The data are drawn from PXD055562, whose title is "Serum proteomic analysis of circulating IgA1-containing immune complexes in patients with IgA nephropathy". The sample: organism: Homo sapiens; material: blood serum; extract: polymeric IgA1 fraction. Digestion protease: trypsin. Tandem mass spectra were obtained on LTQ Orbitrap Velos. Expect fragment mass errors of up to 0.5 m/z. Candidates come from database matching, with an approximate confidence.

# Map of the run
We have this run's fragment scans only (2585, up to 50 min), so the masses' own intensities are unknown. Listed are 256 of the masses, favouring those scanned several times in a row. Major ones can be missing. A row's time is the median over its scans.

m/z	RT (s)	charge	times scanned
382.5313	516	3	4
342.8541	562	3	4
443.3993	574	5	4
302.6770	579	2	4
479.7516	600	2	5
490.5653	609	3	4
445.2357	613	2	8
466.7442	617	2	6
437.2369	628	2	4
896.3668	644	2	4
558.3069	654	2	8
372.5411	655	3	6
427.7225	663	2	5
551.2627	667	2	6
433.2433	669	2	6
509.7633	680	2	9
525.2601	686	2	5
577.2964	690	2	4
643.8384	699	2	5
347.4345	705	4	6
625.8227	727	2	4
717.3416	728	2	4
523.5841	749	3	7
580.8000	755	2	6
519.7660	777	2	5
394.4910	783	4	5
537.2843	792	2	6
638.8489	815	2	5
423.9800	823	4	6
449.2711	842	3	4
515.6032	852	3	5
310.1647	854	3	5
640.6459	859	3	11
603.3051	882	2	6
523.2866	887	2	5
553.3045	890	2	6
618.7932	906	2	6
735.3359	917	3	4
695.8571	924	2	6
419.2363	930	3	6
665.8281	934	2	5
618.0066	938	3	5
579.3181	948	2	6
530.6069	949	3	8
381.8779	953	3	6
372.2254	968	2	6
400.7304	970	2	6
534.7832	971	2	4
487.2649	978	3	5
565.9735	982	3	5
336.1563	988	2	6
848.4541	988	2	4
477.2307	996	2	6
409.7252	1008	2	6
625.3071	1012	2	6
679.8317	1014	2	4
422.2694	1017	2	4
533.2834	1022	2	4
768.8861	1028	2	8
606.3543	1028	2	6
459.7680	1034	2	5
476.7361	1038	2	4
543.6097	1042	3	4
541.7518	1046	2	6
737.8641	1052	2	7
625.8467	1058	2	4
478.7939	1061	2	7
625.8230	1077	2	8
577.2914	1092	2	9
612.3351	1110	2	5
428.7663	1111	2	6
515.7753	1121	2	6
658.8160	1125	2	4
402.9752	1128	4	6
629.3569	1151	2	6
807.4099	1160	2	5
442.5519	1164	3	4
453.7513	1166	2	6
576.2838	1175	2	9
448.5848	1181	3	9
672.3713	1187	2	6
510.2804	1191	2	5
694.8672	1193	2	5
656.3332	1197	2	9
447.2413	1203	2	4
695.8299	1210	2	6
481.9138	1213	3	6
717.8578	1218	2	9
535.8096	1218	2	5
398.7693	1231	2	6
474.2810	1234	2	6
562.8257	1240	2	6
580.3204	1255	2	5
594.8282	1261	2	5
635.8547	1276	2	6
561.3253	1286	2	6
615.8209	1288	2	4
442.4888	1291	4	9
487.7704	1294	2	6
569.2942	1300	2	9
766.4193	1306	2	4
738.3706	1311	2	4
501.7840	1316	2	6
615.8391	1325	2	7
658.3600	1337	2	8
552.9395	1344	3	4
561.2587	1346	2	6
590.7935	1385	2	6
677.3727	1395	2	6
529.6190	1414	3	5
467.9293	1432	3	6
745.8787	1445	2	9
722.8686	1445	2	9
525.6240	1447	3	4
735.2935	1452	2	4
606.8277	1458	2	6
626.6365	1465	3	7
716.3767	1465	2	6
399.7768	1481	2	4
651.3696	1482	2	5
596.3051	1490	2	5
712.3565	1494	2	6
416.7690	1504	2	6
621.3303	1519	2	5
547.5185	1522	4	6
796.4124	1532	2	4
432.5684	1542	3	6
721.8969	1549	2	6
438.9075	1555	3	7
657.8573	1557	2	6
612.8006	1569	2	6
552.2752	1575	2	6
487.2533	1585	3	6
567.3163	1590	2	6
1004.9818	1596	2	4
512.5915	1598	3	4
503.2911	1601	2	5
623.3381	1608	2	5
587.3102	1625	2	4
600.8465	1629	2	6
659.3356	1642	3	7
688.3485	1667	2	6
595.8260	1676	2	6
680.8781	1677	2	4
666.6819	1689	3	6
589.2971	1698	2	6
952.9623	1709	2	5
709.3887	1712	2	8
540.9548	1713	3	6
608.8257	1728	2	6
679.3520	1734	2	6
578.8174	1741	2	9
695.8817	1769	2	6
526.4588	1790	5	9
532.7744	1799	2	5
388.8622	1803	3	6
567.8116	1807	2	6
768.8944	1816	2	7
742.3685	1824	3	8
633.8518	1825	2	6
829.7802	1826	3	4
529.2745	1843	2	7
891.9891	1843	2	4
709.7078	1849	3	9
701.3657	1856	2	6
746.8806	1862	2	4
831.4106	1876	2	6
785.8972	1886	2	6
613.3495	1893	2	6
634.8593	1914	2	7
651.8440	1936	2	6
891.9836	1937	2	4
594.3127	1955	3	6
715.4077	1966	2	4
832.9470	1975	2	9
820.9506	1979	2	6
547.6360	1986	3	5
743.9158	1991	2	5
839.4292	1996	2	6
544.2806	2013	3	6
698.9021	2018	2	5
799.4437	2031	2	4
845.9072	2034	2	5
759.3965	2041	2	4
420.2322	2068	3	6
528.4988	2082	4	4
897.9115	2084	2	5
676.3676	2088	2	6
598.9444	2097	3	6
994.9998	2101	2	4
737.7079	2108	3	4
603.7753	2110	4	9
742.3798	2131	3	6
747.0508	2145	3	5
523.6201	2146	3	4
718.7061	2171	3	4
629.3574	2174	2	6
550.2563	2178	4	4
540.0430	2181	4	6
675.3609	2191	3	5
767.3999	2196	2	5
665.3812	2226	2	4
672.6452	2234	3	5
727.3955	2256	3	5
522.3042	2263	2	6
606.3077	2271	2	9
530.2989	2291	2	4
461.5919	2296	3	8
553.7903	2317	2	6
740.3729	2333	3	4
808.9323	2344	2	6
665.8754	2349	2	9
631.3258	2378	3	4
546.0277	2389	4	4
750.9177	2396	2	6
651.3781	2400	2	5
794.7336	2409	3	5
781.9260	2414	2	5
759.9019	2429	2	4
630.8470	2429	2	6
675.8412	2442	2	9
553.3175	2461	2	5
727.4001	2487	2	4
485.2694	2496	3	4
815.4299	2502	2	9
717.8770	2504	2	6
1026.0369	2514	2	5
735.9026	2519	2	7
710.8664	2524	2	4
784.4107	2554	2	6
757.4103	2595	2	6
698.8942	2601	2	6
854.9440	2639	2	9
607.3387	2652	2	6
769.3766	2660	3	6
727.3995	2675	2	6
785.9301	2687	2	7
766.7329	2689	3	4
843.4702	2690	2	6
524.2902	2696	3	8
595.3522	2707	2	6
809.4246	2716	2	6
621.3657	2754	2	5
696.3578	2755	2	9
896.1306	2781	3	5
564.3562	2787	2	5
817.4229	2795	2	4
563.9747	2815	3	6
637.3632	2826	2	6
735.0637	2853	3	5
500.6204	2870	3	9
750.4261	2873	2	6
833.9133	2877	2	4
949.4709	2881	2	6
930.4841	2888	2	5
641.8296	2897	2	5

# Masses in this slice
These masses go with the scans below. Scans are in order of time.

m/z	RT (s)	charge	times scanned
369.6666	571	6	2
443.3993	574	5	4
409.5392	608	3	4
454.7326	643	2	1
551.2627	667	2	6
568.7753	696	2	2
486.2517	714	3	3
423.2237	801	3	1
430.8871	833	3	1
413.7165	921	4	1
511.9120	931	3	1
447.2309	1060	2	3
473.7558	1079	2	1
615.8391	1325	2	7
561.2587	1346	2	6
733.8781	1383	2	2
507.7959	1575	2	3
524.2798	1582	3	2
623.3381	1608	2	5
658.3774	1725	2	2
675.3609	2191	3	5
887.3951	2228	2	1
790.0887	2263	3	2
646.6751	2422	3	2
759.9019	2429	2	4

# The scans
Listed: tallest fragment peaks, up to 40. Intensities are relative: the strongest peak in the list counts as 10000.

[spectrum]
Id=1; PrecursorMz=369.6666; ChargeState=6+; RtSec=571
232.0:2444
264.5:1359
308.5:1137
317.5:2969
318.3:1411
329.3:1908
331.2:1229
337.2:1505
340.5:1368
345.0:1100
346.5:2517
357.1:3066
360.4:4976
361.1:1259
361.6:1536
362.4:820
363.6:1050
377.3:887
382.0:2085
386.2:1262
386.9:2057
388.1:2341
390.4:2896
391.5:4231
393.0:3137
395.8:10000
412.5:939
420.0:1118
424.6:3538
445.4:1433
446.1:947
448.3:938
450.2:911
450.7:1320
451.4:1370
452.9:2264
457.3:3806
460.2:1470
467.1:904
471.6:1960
Assignment: HEDHDHEHGSLGAHEHGVGR - 99%
Fragment annotation:
y_2	232.0
y_3	331.2
b_3	382.0
y_4	388.1
y_12 3+	393.0

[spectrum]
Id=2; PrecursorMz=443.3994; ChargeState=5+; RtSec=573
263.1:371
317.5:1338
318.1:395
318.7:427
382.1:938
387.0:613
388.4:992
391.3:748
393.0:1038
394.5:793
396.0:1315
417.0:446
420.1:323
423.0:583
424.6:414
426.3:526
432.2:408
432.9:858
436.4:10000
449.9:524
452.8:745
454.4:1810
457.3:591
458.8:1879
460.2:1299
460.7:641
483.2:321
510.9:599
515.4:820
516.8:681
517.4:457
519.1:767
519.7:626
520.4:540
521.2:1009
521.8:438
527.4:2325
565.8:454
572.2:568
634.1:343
Same neutral mass as scan 1, in a different charge state and at about the same time. The peaks in common include that scan's b_3, y_4 and y_12 3+.
Assignment: HEDHDHEHGSLGAHEHGVGR - 99%
Fragment annotation:
b_5 2+	317.5
b_3	382.1
y_4	388.4
y_12 3+	393.0
y_9 2+	460.2
y_10 2+	516.8
y_15 3+	527.4
b_5	634.1

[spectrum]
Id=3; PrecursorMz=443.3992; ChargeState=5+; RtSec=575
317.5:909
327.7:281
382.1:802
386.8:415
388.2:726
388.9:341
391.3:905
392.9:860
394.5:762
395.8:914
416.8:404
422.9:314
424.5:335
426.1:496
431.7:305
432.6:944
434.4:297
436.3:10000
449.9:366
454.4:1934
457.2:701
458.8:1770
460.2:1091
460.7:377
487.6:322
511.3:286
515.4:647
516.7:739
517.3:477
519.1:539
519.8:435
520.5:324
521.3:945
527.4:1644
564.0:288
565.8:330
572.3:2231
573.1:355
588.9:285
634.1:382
Same precursor as scan 2 and at about the same time. Recurring here: scan 2's b_3, b_5, b_5 2+, y_4, y_9 2+, y_12 3+ and y_15 3+.
Assignment: HEDHDHEHGSLGAHEHGVGR - 99%
Fragment annotation:
b_5 2+	317.5
b_3	382.1
y_4	388.2
y_12 3+	392.9
y_9 2+	460.2
y_15 3+	527.4
b_5	634.1

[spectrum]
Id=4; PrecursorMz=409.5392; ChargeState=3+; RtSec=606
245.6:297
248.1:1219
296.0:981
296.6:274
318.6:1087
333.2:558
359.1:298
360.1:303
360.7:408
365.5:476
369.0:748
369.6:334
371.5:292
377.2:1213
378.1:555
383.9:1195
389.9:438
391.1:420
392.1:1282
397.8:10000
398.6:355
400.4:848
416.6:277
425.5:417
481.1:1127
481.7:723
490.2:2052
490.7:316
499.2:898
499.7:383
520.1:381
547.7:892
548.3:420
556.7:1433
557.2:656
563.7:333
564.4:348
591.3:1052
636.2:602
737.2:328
Assignment: NPHTGETIETK - 99%
Fragment annotation:
y_2	248.1
y_5 2+	296.0
b_6 2+	318.6
y_3-H2O	359.1
y_3	377.2
b_9-H2O 2+	481.1
y_4	490.2
y_9-H2O 2+	499.2
y_10-H2O 2+	547.7
y_10 2+	556.7
y_5	591.3
b_6	636.2
b_7	737.2

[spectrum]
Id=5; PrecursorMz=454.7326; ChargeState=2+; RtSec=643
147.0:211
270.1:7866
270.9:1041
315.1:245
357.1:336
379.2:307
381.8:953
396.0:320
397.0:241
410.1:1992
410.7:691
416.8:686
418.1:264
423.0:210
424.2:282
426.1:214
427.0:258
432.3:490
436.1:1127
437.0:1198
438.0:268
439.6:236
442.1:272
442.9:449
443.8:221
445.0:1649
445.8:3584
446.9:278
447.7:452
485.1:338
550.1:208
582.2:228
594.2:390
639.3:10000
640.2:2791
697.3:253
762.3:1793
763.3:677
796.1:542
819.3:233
Assignment: not identified

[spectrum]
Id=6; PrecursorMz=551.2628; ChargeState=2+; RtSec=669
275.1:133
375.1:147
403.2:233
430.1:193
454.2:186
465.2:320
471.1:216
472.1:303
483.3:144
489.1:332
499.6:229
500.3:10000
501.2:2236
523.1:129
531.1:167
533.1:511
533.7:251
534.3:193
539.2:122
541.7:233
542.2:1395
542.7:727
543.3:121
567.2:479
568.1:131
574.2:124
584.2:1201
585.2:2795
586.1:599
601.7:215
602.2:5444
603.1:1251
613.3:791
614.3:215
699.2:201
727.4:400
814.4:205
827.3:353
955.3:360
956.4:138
Assignment: GDDSNIPGAQK - 99%
Fragment annotation:
b_4	375.1
y_4	403.2
y_9 2+	465.2
b_5-H2O	471.1
b_5-NH3	472.1
b_5	489.1
y_5	500.3
y_5 M+1	501.2
precursor-H2O 2+	542.2
b_6-H2O	584.2
b_6-NH3	585.2
b_6-NH3 M+1	586.1
b_6	602.2
b_6 M+1	603.1
y_6	613.3
y_6 M+1	614.3
b_7	699.2
y_7	727.4
y_8	814.4
b_9	827.3
b_10	955.3
b_10 M+1	956.4

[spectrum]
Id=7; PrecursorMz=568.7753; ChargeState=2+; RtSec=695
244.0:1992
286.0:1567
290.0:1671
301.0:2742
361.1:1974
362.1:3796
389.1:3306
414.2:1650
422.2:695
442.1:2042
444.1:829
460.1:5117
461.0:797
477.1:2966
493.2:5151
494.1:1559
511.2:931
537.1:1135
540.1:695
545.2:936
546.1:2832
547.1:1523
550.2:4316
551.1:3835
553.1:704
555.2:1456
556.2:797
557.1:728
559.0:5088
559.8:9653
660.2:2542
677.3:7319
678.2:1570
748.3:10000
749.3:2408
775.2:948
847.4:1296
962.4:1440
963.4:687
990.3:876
Assignment: SSDVAISDSQK - 99%
Fragment annotation:
b_3	290.0
a_4	361.1
y_3	362.1
b_4	389.1
b_5-H2O	442.1
b_5	460.1
b_5 M+1	461.0
y_4	477.1
a_6	545.2
y_5-H2O	546.1
b_6-H2O	555.2
precursor-H2O 2+	559.8
b_7	660.2
y_6	677.3
y_6 M+1	678.2
y_7	748.3
y_7 M+1	749.3
b_8	775.2
y_8	847.4
y_9	962.4
y_9 M+1	963.4
b_10	990.3

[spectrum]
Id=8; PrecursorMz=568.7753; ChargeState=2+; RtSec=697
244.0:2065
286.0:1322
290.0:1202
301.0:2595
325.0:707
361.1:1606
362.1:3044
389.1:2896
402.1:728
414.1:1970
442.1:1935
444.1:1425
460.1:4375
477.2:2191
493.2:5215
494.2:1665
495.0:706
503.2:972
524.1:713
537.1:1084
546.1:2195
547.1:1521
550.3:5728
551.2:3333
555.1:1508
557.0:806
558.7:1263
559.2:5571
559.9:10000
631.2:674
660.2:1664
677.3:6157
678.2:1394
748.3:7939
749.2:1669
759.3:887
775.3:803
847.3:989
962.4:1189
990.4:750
The same precursor as scan 7 and at about the same time. Recurring here: that scan's b_8, b_10, y_3, y_4, y_6, y_7, y_8 and y_9.
Assignment: SSDVAISDSQK - 99%
Fragment annotation:
b_3	290.0
a_4	361.1
y_3	362.1
b_4	389.1
b_5-H2O	442.1
b_5	460.1
y_4	477.2
y_5-H2O	546.1
b_6-H2O	555.1
precursor-H2O 2+	559.9
b_7	660.2
y_6	677.3
y_6 M+1	678.2
y_7	748.3
y_7 M+1	749.2
b_8	775.3
y_8	847.3
y_9	962.4
b_10	990.4

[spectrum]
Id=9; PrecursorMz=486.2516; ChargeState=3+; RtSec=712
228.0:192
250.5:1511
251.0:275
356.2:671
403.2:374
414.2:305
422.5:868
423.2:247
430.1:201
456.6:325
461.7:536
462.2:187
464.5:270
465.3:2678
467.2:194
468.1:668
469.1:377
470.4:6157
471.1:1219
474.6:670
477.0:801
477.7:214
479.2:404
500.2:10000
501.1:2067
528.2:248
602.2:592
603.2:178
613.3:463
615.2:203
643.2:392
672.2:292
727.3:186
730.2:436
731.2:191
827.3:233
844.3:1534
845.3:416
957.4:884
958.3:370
Against scan 6, this peptide measures about 355.22 Da heavier. Shared peaks include that scan's y_4, y_5, y_6, y_7 and y_9 2+. Moved by the same mass: scan 6's b_4 to 730.2 (b_7 here), b_5 to 844.3 (b_8 here), b_6 to 957.4 (b_9 here).
Assignment: INKGDDSNIPGAQK - 99%
Fragment annotation:
b_2	228.0
y_5 2+	250.5
b_3	356.2
y_4	403.2
b_8 2+	422.5
y_9 2+	465.3
b_9-H2O 2+	470.4
b_9-NH3 2+	471.1
b_9 2+	479.2
y_5	500.2
y_5 M+1	501.1
b_5	528.2
y_6	613.3
b_6	643.2
y_13 2+	672.2
y_7	727.3
b_7	730.2
b_7 M+1	731.2
b_8-NH3	827.3
b_8	844.3
b_8 M+1	845.3
b_9	957.4
b_9 M+1	958.3

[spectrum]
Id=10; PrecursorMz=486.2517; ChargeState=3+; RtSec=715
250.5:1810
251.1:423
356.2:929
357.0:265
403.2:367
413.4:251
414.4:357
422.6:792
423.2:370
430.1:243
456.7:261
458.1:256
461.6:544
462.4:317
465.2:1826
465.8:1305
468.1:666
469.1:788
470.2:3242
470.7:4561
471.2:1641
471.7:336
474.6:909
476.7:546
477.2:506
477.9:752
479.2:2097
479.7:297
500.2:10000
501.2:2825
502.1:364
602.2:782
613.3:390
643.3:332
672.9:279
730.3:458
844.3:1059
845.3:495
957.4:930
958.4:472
Same precursor as scan 9 and at about the same time. The peaks in common include scan 9's b_8 2+, b_9, b_9 2+, y_4, y_5, y_5 2+, y_6 and y_9 2+.
Assignment: INKGDDSNIPGAQK - 99%
Fragment annotation:
y_5 2+	250.5
b_3	356.2
b_3 M+1	357.0
y_4	403.2
b_8 2+	422.6
y_9 2+	465.2
b_9-H2O 2+	470.2
b_9 2+	479.2
y_5	500.2
y_5 M+1	501.2
y_6	613.3
b_6	643.3
b_7	730.3
b_8	844.3
b_8 M+1	845.3
b_9	957.4
b_9 M+1	958.4

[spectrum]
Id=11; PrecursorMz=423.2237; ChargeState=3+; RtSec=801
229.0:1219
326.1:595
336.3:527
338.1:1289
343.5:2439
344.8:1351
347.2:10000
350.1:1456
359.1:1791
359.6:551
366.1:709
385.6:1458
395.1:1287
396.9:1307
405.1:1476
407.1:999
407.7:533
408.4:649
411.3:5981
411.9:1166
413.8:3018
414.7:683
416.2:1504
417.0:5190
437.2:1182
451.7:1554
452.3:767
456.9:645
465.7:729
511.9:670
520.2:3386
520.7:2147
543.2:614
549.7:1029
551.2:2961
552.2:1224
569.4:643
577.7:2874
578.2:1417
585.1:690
Assignment: IDHLTHNVYR - 99%
Fragment annotation:
b_2	229.0
y_2	338.1
y_5 2+	344.8
y_8 3+	347.2
b_6 2+	359.1
b_3	366.1
y_6 2+	395.1
b_7 2+	416.2
y_3	437.2
y_7 2+	451.7
b_8 2+	465.7
y_8 2+	520.2
y_4	551.2
y_4 M+1	552.2
y_9 2+	577.7

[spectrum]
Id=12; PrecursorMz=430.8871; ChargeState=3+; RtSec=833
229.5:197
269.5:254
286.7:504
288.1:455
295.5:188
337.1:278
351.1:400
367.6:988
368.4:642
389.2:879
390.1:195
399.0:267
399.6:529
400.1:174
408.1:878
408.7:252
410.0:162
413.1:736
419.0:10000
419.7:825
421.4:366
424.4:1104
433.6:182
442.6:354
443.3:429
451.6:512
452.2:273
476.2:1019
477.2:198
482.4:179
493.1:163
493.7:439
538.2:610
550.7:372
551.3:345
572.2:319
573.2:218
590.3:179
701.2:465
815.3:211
Assignment: TAHVEYNSTIR - 99%
Fragment annotation:
b_5 2+	269.5
y_2	288.1
b_6 2+	351.1
y_3	389.2
y_3 M+1	390.1
b_7 2+	408.1
b_8-H2O 2+	442.6
b_8 2+	451.6
y_4	476.2
y_4 M+1	477.2
b_5	538.2
y_5-H2O	572.2
y_5	590.3
b_6	701.2
b_7	815.3

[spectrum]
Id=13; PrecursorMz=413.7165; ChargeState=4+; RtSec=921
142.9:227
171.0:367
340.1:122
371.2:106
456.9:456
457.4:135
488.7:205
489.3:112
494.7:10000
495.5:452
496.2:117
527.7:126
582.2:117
Assignment: AVLNEAERGEDHALK - 35%
Fragment annotation:
b_2	171.0
y_12 3+	456.9
y_13-H2O 3+	488.7
y_13 3+	494.7

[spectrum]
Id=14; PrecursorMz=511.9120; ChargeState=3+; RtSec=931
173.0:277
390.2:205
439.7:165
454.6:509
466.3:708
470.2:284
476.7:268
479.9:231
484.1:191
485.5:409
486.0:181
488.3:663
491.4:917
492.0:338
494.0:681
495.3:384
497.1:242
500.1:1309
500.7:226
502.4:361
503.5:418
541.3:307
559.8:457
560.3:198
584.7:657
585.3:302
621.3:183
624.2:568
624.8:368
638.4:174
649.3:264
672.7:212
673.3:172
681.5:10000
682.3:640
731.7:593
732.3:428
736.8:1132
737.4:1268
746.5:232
Assignment: no peptide assigned

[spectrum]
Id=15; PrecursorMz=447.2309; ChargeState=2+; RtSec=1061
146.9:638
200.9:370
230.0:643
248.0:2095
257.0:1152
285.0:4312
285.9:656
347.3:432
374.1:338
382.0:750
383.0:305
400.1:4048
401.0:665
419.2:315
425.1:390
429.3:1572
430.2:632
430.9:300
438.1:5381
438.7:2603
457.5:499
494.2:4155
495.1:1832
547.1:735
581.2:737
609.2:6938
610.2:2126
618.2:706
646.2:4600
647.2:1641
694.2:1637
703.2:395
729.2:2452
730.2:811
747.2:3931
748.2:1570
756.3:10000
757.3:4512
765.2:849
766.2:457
Assignment: HFDFVTK - 99%
Fragment annotation:
y_1	146.9
y_2-H2O	230.0
y_2	248.0
a_2	257.0
b_2	285.0
b_3-H2O	382.0
b_3	400.1
b_3 M+1	401.0
precursor-H2O 2+	438.1
y_4	494.2
y_4 M+1	495.1
b_4	547.1
y_5	609.2
y_5 M+1	610.2
a_5	618.2
b_5	646.2
b_5 M+1	647.2
b_6-H2O	729.2
b_6-H2O M+1	730.2
b_6	747.2
b_6 M+1	748.2
y_6	756.3
y_6 M+1	757.3

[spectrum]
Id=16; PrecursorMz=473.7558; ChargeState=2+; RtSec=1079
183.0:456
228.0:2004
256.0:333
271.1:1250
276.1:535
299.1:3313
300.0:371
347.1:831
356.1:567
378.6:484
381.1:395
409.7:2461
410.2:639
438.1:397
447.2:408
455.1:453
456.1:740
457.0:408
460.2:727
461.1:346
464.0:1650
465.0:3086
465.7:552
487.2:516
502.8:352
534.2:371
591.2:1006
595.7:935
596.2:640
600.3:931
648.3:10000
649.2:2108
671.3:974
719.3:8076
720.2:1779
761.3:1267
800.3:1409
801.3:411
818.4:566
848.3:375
Assignment: AGVAGMIAEK - 99%
Fragment annotation:
b_3	228.0
a_4	271.1
y_2	276.1
b_4	299.1
y_3	347.1
b_5	356.1
y_8 2+	409.7
y_4	460.2
precursor-H2O 2+	465.0
b_6	487.2
y_5	591.2
b_7	600.3
y_6	648.3
y_6 M+1	649.2
b_8	671.3
y_7	719.3
y_7 M+1	720.2
b_9	800.3
y_8	818.4

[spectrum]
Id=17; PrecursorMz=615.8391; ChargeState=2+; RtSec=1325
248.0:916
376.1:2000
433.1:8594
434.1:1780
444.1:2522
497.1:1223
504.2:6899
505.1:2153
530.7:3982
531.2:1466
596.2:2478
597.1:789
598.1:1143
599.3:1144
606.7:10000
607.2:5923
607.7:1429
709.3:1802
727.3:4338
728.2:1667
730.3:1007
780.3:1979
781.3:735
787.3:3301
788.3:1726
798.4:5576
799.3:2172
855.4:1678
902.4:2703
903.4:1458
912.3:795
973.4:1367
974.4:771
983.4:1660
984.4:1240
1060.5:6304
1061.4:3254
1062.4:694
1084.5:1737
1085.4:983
Assignment: AVSADGLLAGGATK - 99%
Fragment annotation:
y_2	248.0
y_4	376.1
y_5	433.1
y_5 M+1	434.1
b_5	444.1
y_6	504.2
y_6 M+1	505.1
y_12 2+	530.7
b_7-H2O	596.2
y_7-H2O	599.3
precursor-H2O 2+	606.7
b_8-H2O	709.3
b_8	727.3
b_8 M+1	728.2
y_8	730.3
b_9-H2O	780.3
y_9	787.3
y_9 M+1	788.3
b_9	798.4
b_9 M+1	799.3
b_10	855.4
y_10	902.4
y_10 M+1	903.4
b_11	912.3
y_11	973.4
y_11 M+1	974.4
b_12	983.4
b_12 M+1	984.4
y_12	1060.5
y_12 M+1	1061.4
b_13	1084.5
b_13 M+1	1085.4

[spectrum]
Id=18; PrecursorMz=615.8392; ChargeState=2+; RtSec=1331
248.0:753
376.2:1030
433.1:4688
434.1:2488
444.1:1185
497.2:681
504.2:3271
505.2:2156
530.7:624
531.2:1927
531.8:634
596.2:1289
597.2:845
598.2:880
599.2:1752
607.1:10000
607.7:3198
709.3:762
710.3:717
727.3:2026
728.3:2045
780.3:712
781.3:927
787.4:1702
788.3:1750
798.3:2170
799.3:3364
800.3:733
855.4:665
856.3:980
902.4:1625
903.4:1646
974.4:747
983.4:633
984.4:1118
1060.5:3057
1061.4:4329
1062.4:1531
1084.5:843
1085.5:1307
Same precursor as scan 17 and at about the same time. Shared peaks include scan 17's b_13, y_2, y_4, y_5, y_6, y_9, y_10 and y_12.
Assignment: AVSADGLLAGGATK - 99%
Fragment annotation:
y_2	248.0
y_4	376.2
y_5	433.1
b_5	444.1
y_6	504.2
y_12 2+	531.2
b_7-H2O	596.2
y_7-H2O	599.2
precursor-H2O 2+	607.1
precursor-NH3 2+	607.7
b_8-H2O	709.3
b_8	727.3
b_9-H2O	780.3
y_9	787.4
b_9	798.3
b_10	855.4
y_10	902.4
b_12	983.4
y_12	1060.5
b_13	1084.5

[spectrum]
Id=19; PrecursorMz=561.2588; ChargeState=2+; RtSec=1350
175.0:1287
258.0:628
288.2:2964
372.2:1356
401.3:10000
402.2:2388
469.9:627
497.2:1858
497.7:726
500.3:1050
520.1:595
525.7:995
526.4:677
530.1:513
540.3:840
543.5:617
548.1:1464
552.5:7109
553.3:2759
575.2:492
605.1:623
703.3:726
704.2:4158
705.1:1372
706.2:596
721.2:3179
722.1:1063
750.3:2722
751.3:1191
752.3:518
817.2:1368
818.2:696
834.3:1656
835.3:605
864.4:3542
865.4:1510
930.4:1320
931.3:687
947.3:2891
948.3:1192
Assignment: unknown

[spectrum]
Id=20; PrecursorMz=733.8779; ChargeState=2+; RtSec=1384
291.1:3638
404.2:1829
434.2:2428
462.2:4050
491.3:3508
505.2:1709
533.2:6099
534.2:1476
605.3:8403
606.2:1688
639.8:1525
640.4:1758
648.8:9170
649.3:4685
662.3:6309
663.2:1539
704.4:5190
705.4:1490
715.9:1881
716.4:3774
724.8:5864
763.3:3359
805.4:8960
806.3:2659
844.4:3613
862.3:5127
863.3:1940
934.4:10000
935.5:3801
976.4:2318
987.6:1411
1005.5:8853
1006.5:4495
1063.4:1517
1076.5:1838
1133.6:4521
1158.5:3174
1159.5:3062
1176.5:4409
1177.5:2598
Assignment: GIYGAAETVNSIGSK - 99%
Fragment annotation:
y_3	291.1
y_4	404.2
a_5	434.2
b_5	462.2
y_5	491.3
a_6	505.2
b_6	533.2
b_6 M+1	534.2
y_6	605.3
y_6 M+1	606.2
y_13-H2O 2+	639.8
y_13 2+	648.8
b_7	662.3
b_7 M+1	663.2
y_7	704.4
y_7 M+1	705.4
precursor-H2O 2+	724.8
b_8	763.3
y_8	805.4
y_8 M+1	806.3
b_9-H2O	844.4
b_9	862.3
b_9 M+1	863.3
y_9	934.4
y_9 M+1	935.5
b_10	976.4
y_10-H2O	987.6
y_10	1005.5
y_10 M+1	1006.5
b_11	1063.4
y_11	1076.5
y_12	1133.6
b_12-H2O	1158.5
b_12	1176.5
b_12 M+1	1177.5

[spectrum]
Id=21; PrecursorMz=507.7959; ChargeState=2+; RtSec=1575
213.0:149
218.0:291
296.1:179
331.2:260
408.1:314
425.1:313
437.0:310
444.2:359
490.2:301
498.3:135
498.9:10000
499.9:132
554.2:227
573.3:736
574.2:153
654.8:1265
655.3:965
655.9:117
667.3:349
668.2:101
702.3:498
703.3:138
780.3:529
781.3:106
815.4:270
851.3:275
Assignment: QALEELIAK - 99%
Fragment annotation:
y_2	218.0
b_3-NH3	296.1
y_3	331.2
y_7 2+	408.1
b_4-NH3	425.1
y_4	444.2
precursor-H2O 2+	498.9
b_5-NH3	554.2
y_5	573.3
y_5 M+1	574.2
b_6-NH3	667.3
b_6-NH3 M+1	668.2
y_6	702.3
y_6 M+1	703.3
b_7-NH3	780.3
b_7-NH3 M+1	781.3
y_7	815.4
b_8-NH3	851.3

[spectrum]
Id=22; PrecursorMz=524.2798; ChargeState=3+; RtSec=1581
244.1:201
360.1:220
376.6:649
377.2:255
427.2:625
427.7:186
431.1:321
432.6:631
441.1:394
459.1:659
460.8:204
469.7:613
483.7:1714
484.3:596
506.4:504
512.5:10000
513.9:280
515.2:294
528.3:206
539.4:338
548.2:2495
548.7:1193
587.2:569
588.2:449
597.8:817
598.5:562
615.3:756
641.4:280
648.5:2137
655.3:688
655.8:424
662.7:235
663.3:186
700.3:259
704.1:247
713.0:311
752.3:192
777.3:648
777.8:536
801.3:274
Assignment: QFTVELTHSGNLPK - 99%
Fragment annotation:
y_2	244.1
b_3	377.2
y_9 2+	483.7
y_5	528.3
y_10 2+	548.2
b_5-H2O	587.2
y_11 2+	597.8
y_6	615.3
y_12 2+	648.5
y_7	752.3

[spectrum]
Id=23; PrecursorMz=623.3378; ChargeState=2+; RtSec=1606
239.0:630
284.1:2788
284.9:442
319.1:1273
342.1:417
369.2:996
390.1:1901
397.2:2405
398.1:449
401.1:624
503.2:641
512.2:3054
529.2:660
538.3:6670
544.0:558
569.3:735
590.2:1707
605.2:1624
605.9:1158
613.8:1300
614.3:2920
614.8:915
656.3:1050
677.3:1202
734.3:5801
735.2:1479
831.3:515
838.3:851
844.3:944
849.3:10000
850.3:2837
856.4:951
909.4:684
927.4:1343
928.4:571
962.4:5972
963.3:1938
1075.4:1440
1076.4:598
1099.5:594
Assignment: GILLDGSSIAGDK - 99%
Fragment annotation:
b_3	284.1
y_3	319.1
a_4	369.2
y_4	390.1
b_4	397.2
b_4 M+1	398.1
y_5	503.2
b_5	512.2
y_11-H2O 2+	529.2
y_11 2+	538.3
b_6	569.3
y_6	590.2
precursor-H2O 2+	614.3
b_7	656.3
y_7	677.3
y_8	734.3
y_8 M+1	735.2
y_9-H2O	831.3
b_9-H2O	838.3
y_9	849.3
y_9 M+1	850.3
b_9	856.4
b_10-H2O	909.4
b_10	927.4
b_10 M+1	928.4
y_10	962.4
y_10 M+1	963.3
y_11	1075.4
y_11 M+1	1076.4
b_12	1099.5

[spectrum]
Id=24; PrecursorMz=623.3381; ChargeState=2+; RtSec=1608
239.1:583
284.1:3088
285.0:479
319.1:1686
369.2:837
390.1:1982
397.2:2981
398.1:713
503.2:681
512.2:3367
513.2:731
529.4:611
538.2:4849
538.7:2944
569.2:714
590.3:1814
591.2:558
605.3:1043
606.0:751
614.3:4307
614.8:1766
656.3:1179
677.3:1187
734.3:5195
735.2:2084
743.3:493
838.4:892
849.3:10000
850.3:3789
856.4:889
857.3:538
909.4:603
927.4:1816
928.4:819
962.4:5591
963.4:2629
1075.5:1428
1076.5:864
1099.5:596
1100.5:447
The same precursor as scan 23 and at about the same time. The peaks in common include scan 23's y_5, y_6, y_7, y_8, y_9, y_10, y_11 and y_11 2+.
Assignment: GILLDGSSIAGDK - 99%
Fragment annotation:
b_3	284.1
y_3	319.1
a_4	369.2
y_4	390.1
b_4	397.2
b_4 M+1	398.1
y_5	503.2
b_5	512.2
b_5 M+1	513.2
y_11-H2O 2+	529.4
y_11 2+	538.2
b_6	569.2
y_6	590.3
y_6 M+1	591.2
precursor-H2O 2+	614.3
b_7	656.3
y_7	677.3
y_8	734.3
y_8 M+1	735.2
b_8	743.3
b_9-H2O	838.4
y_9	849.3
y_9 M+1	850.3
b_9	856.4
b_9 M+1	857.3
b_10-H2O	909.4
b_10	927.4
b_10 M+1	928.4
y_10	962.4
y_10 M+1	963.4
y_11	1075.5
y_11 M+1	1076.5
b_12	1099.5
b_12 M+1	1100.5

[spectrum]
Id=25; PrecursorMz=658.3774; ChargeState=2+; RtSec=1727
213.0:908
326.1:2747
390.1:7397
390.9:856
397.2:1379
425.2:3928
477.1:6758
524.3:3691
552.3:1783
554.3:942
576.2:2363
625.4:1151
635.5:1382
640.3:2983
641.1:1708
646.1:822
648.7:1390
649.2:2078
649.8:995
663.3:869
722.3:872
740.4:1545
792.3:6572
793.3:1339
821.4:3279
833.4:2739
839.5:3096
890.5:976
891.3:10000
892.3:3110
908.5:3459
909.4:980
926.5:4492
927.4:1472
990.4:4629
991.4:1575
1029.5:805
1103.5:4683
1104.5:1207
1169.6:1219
Assignment: VLLVVESVSNEK - 99%
Fragment annotation:
b_2	213.0
b_3	326.1
y_3	390.1
y_3 M+1	390.9
a_4	397.2
b_4	425.2
y_4	477.1
b_5	524.3
y_10 2+	552.3
y_5	576.2
a_6	625.4
y_6-NH3	646.1
precursor-H2O 2+	649.2
y_6	663.3
b_7-H2O	722.3
b_7	740.4
y_7	792.3
y_7 M+1	793.3
b_8-H2O	821.4
b_8	839.5
y_8	891.3
y_8 M+1	892.3
b_9-H2O	908.5
b_9-H2O M+1	909.4
b_9	926.5
b_9 M+1	927.4
y_9	990.4
y_9 M+1	991.4
y_10	1103.5
y_10 M+1	1104.5
b_11	1169.6

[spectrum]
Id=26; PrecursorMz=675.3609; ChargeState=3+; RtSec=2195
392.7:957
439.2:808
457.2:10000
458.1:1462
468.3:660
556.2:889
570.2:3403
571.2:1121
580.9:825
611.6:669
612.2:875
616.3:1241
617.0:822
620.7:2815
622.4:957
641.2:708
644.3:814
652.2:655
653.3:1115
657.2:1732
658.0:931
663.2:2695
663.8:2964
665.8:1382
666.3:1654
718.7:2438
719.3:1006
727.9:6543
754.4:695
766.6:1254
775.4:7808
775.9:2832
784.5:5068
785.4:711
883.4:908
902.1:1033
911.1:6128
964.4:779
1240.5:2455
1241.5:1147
Assignment: QVVADQLENGGEITLPGVGK - 90%
Fragment annotation:
y_8 2+	392.7
y_5-H2O	439.2
y_5	457.2
y_5 M+1	458.1
b_11 2+	556.2
y_6	570.2
b_12-H2O 2+	611.6
b_12 2+	620.7
b_6	641.2
y_7-H2O	653.3
b_14-H2O 2+	718.7
b_14 2+	727.9
b_7	754.4
b_15-H2O 2+	775.4
y_8	784.5
y_8 M+1	785.4
b_8	883.4
b_18-H2O 2+	902.1
b_18 2+	911.1
b_12	1240.5
b_12 M+1	1241.5

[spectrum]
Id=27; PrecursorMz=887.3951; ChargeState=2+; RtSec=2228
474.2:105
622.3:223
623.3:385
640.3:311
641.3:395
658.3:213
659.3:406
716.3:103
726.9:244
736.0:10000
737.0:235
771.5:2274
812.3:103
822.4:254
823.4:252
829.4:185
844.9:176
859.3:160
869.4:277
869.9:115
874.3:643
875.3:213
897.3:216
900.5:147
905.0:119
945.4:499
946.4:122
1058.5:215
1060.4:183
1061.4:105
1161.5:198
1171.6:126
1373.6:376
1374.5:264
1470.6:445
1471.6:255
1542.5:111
Assignment: MTAPPDTYYEMLEGR - 99%
Fragment annotation:
y_4	474.2
y_12-H2O 2+	726.9
y_12 2+	736.0
y_13 2+	771.5
b_8-H2O	859.3
y_7	897.3
y_11	1373.6
y_11 M+1	1374.5
y_12	1470.6
y_12 M+1	1471.6

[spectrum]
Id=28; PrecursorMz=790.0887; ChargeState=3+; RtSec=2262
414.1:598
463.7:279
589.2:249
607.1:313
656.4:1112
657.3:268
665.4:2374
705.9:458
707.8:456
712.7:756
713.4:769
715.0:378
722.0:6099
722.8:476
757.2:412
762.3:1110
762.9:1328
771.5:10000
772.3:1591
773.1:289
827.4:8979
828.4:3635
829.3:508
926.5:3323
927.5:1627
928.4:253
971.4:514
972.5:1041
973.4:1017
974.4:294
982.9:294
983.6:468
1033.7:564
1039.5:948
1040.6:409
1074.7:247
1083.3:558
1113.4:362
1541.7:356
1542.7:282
Assignment: AQEAITHGSFASEIVPVQVTVGK - 90%
Fragment annotation:
y_8 2+	414.1
y_9 2+	463.7
b_13-H2O 2+	656.4
b_13 2+	665.4
b_14-H2O 2+	712.7
b_14 2+	722.0
b_15-H2O 2+	762.3
b_15 2+	771.5
y_8	827.4
y_8 M+1	828.4
y_9	926.5
y_9 M+1	927.5
b_19 2+	982.9
b_20 2+	1033.7
y_10	1039.5
y_10 M+1	1040.6
b_21 2+	1083.3
b_11	1113.4
b_15	1541.7
b_15 M+1	1542.7

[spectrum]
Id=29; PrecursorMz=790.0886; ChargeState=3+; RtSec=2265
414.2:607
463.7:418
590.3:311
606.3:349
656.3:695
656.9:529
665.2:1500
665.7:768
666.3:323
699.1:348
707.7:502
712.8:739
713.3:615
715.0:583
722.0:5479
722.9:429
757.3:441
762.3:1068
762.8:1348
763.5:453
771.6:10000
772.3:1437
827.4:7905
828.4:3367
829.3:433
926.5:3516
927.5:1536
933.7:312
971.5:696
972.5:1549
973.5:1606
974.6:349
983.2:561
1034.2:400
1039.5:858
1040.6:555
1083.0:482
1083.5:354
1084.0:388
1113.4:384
The same precursor as scan 28 and at about the same time. Shared peaks include that scan's b_15 2+, b_19 2+, b_21 2+, y_8, y_8 2+, y_9, y_9 2+ and y_10.
Assignment: AQEAITHGSFASEIVPVQVTVGK - 90%
Fragment annotation:
y_8 2+	414.2
y_9 2+	463.7
b_13 2+	665.2
b_14 2+	722.0
b_15-H2O 2+	762.3
b_15 2+	771.6
y_8	827.4
y_8 M+1	828.4
y_9	926.5
y_9 M+1	927.5
b_18 2+	933.7
b_19 2+	983.2
y_10	1039.5
y_10 M+1	1040.6
b_21 2+	1083.0
b_11	1113.4

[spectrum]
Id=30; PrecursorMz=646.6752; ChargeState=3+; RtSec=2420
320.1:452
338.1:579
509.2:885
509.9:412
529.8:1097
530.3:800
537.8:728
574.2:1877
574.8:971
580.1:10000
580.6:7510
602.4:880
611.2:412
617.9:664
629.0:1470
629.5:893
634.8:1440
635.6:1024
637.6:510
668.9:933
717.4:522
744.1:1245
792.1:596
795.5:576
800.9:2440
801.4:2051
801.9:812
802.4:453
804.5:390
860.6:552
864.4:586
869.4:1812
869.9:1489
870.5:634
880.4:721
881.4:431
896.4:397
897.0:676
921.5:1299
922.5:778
Assignment: SLHNSIIDHGFDIASLAK - 99%
Fragment annotation:
b_3-H2O	320.1
b_3	338.1
b_9 2+	509.2
y_10 2+	529.8
b_10 2+	537.8
y_16 3+	580.1
y_6	602.4
b_11 2+	611.2
y_12-H2O 2+	634.8
b_12 2+	668.9
y_7	717.4
y_14 2+	744.1
y_15 2+	800.9
b_15 2+	804.5
y_8	864.4
y_16 2+	869.4
b_8	880.4
b_8 M+1	881.4
b_17 2+	896.4
y_9	921.5
y_9 M+1	922.5

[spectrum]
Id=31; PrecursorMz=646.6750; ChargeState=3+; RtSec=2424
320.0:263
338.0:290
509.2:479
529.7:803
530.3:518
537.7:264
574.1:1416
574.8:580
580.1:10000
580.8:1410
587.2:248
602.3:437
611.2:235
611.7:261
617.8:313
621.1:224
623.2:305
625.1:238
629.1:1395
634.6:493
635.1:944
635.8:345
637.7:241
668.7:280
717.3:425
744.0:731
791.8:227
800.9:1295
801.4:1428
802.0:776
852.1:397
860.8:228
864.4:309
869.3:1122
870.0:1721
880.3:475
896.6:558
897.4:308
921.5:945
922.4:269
Same precursor as scan 30 and at about the same time. Shared peaks include that scan's y_7, y_8, y_9, y_10 2+, y_14 2+, y_15 2+, y_16 2+ and y_16 3+.
Assignment: SLHNSIIDHGFDIASLAK - 99%
Fragment annotation:
b_3	338.0
b_9 2+	509.2
y_10 2+	529.7
b_10 2+	537.7
y_16 3+	580.1
y_11 2+	587.2
y_6	602.3
b_11 2+	611.2
b_12 2+	668.7
y_7	717.3
y_14 2+	744.0
y_15 2+	801.4
y_8	864.4
y_16 2+	869.3
b_8	880.3
b_17 2+	896.6
y_9	921.5
y_9 M+1	922.4

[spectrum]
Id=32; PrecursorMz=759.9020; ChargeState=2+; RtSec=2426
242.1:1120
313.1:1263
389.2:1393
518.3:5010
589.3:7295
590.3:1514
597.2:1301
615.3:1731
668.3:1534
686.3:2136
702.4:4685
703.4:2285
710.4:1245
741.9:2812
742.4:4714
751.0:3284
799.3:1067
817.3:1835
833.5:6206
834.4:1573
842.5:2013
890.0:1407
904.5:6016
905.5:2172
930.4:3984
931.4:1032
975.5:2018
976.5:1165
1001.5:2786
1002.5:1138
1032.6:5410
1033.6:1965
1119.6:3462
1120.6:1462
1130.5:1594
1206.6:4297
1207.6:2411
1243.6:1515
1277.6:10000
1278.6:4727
Assignment: LQASSGAAMIAELTR - 99%
Fragment annotation:
b_2	242.1
b_3	313.1
y_3	389.2
y_4	518.3
y_5	589.3
y_5 M+1	590.3
b_7-H2O	597.2
b_7	615.3
b_8-H2O	668.3
b_8	686.3
y_6	702.4
y_6 M+1	703.4
precursor-H2O 2+	751.0
b_9-H2O	799.3
b_9	817.3
y_7	833.5
y_7 M+1	834.4
y_8	904.5
y_8 M+1	905.5
b_10	930.4
b_10 M+1	931.4
y_9	975.5
y_9 M+1	976.5
b_11	1001.5
b_11 M+1	1002.5
y_10	1032.6
y_10 M+1	1033.6
y_11	1119.6
y_11 M+1	1120.6
b_12	1130.5
y_12	1206.6
y_12 M+1	1207.6
b_13	1243.6
y_13	1277.6
y_13 M+1	1278.6

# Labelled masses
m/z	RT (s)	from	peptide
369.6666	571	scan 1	HEDHDHEHGSLGAHEHGVGR
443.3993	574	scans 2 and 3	HEDHDHEHGSLGAHEHGVGR
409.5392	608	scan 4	NPHTGETIETK
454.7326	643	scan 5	unknown
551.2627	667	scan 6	GDDSNIPGAQK
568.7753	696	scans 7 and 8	SSDVAISDSQK
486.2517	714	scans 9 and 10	INKGDDSNIPGAQK
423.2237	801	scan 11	IDHLTHNVYR
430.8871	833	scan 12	TAHVEYNSTIR
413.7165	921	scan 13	AVLNEAERGEDHALK (only a guess)
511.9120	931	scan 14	unknown
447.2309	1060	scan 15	HFDFVTK
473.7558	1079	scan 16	AGVAGMIAEK
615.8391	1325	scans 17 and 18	AVSADGLLAGGATK
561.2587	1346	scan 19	unknown
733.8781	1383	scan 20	GIYGAAETVNSIGSK
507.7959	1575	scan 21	QALEELIAK
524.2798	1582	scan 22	QFTVELTHSGNLPK
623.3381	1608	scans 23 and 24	GILLDGSSIAGDK
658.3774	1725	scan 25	VLLVVESVSNEK
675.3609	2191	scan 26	QVVADQLENGGEITLPGVGK
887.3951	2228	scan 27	MTAPPDTYYEMLEGR
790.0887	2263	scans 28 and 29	AQEAITHGSFASEIVPVQVTVGK
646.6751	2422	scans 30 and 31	SLHNSIIDHGFDIASLAK
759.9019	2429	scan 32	LQASSGAAMIAELTR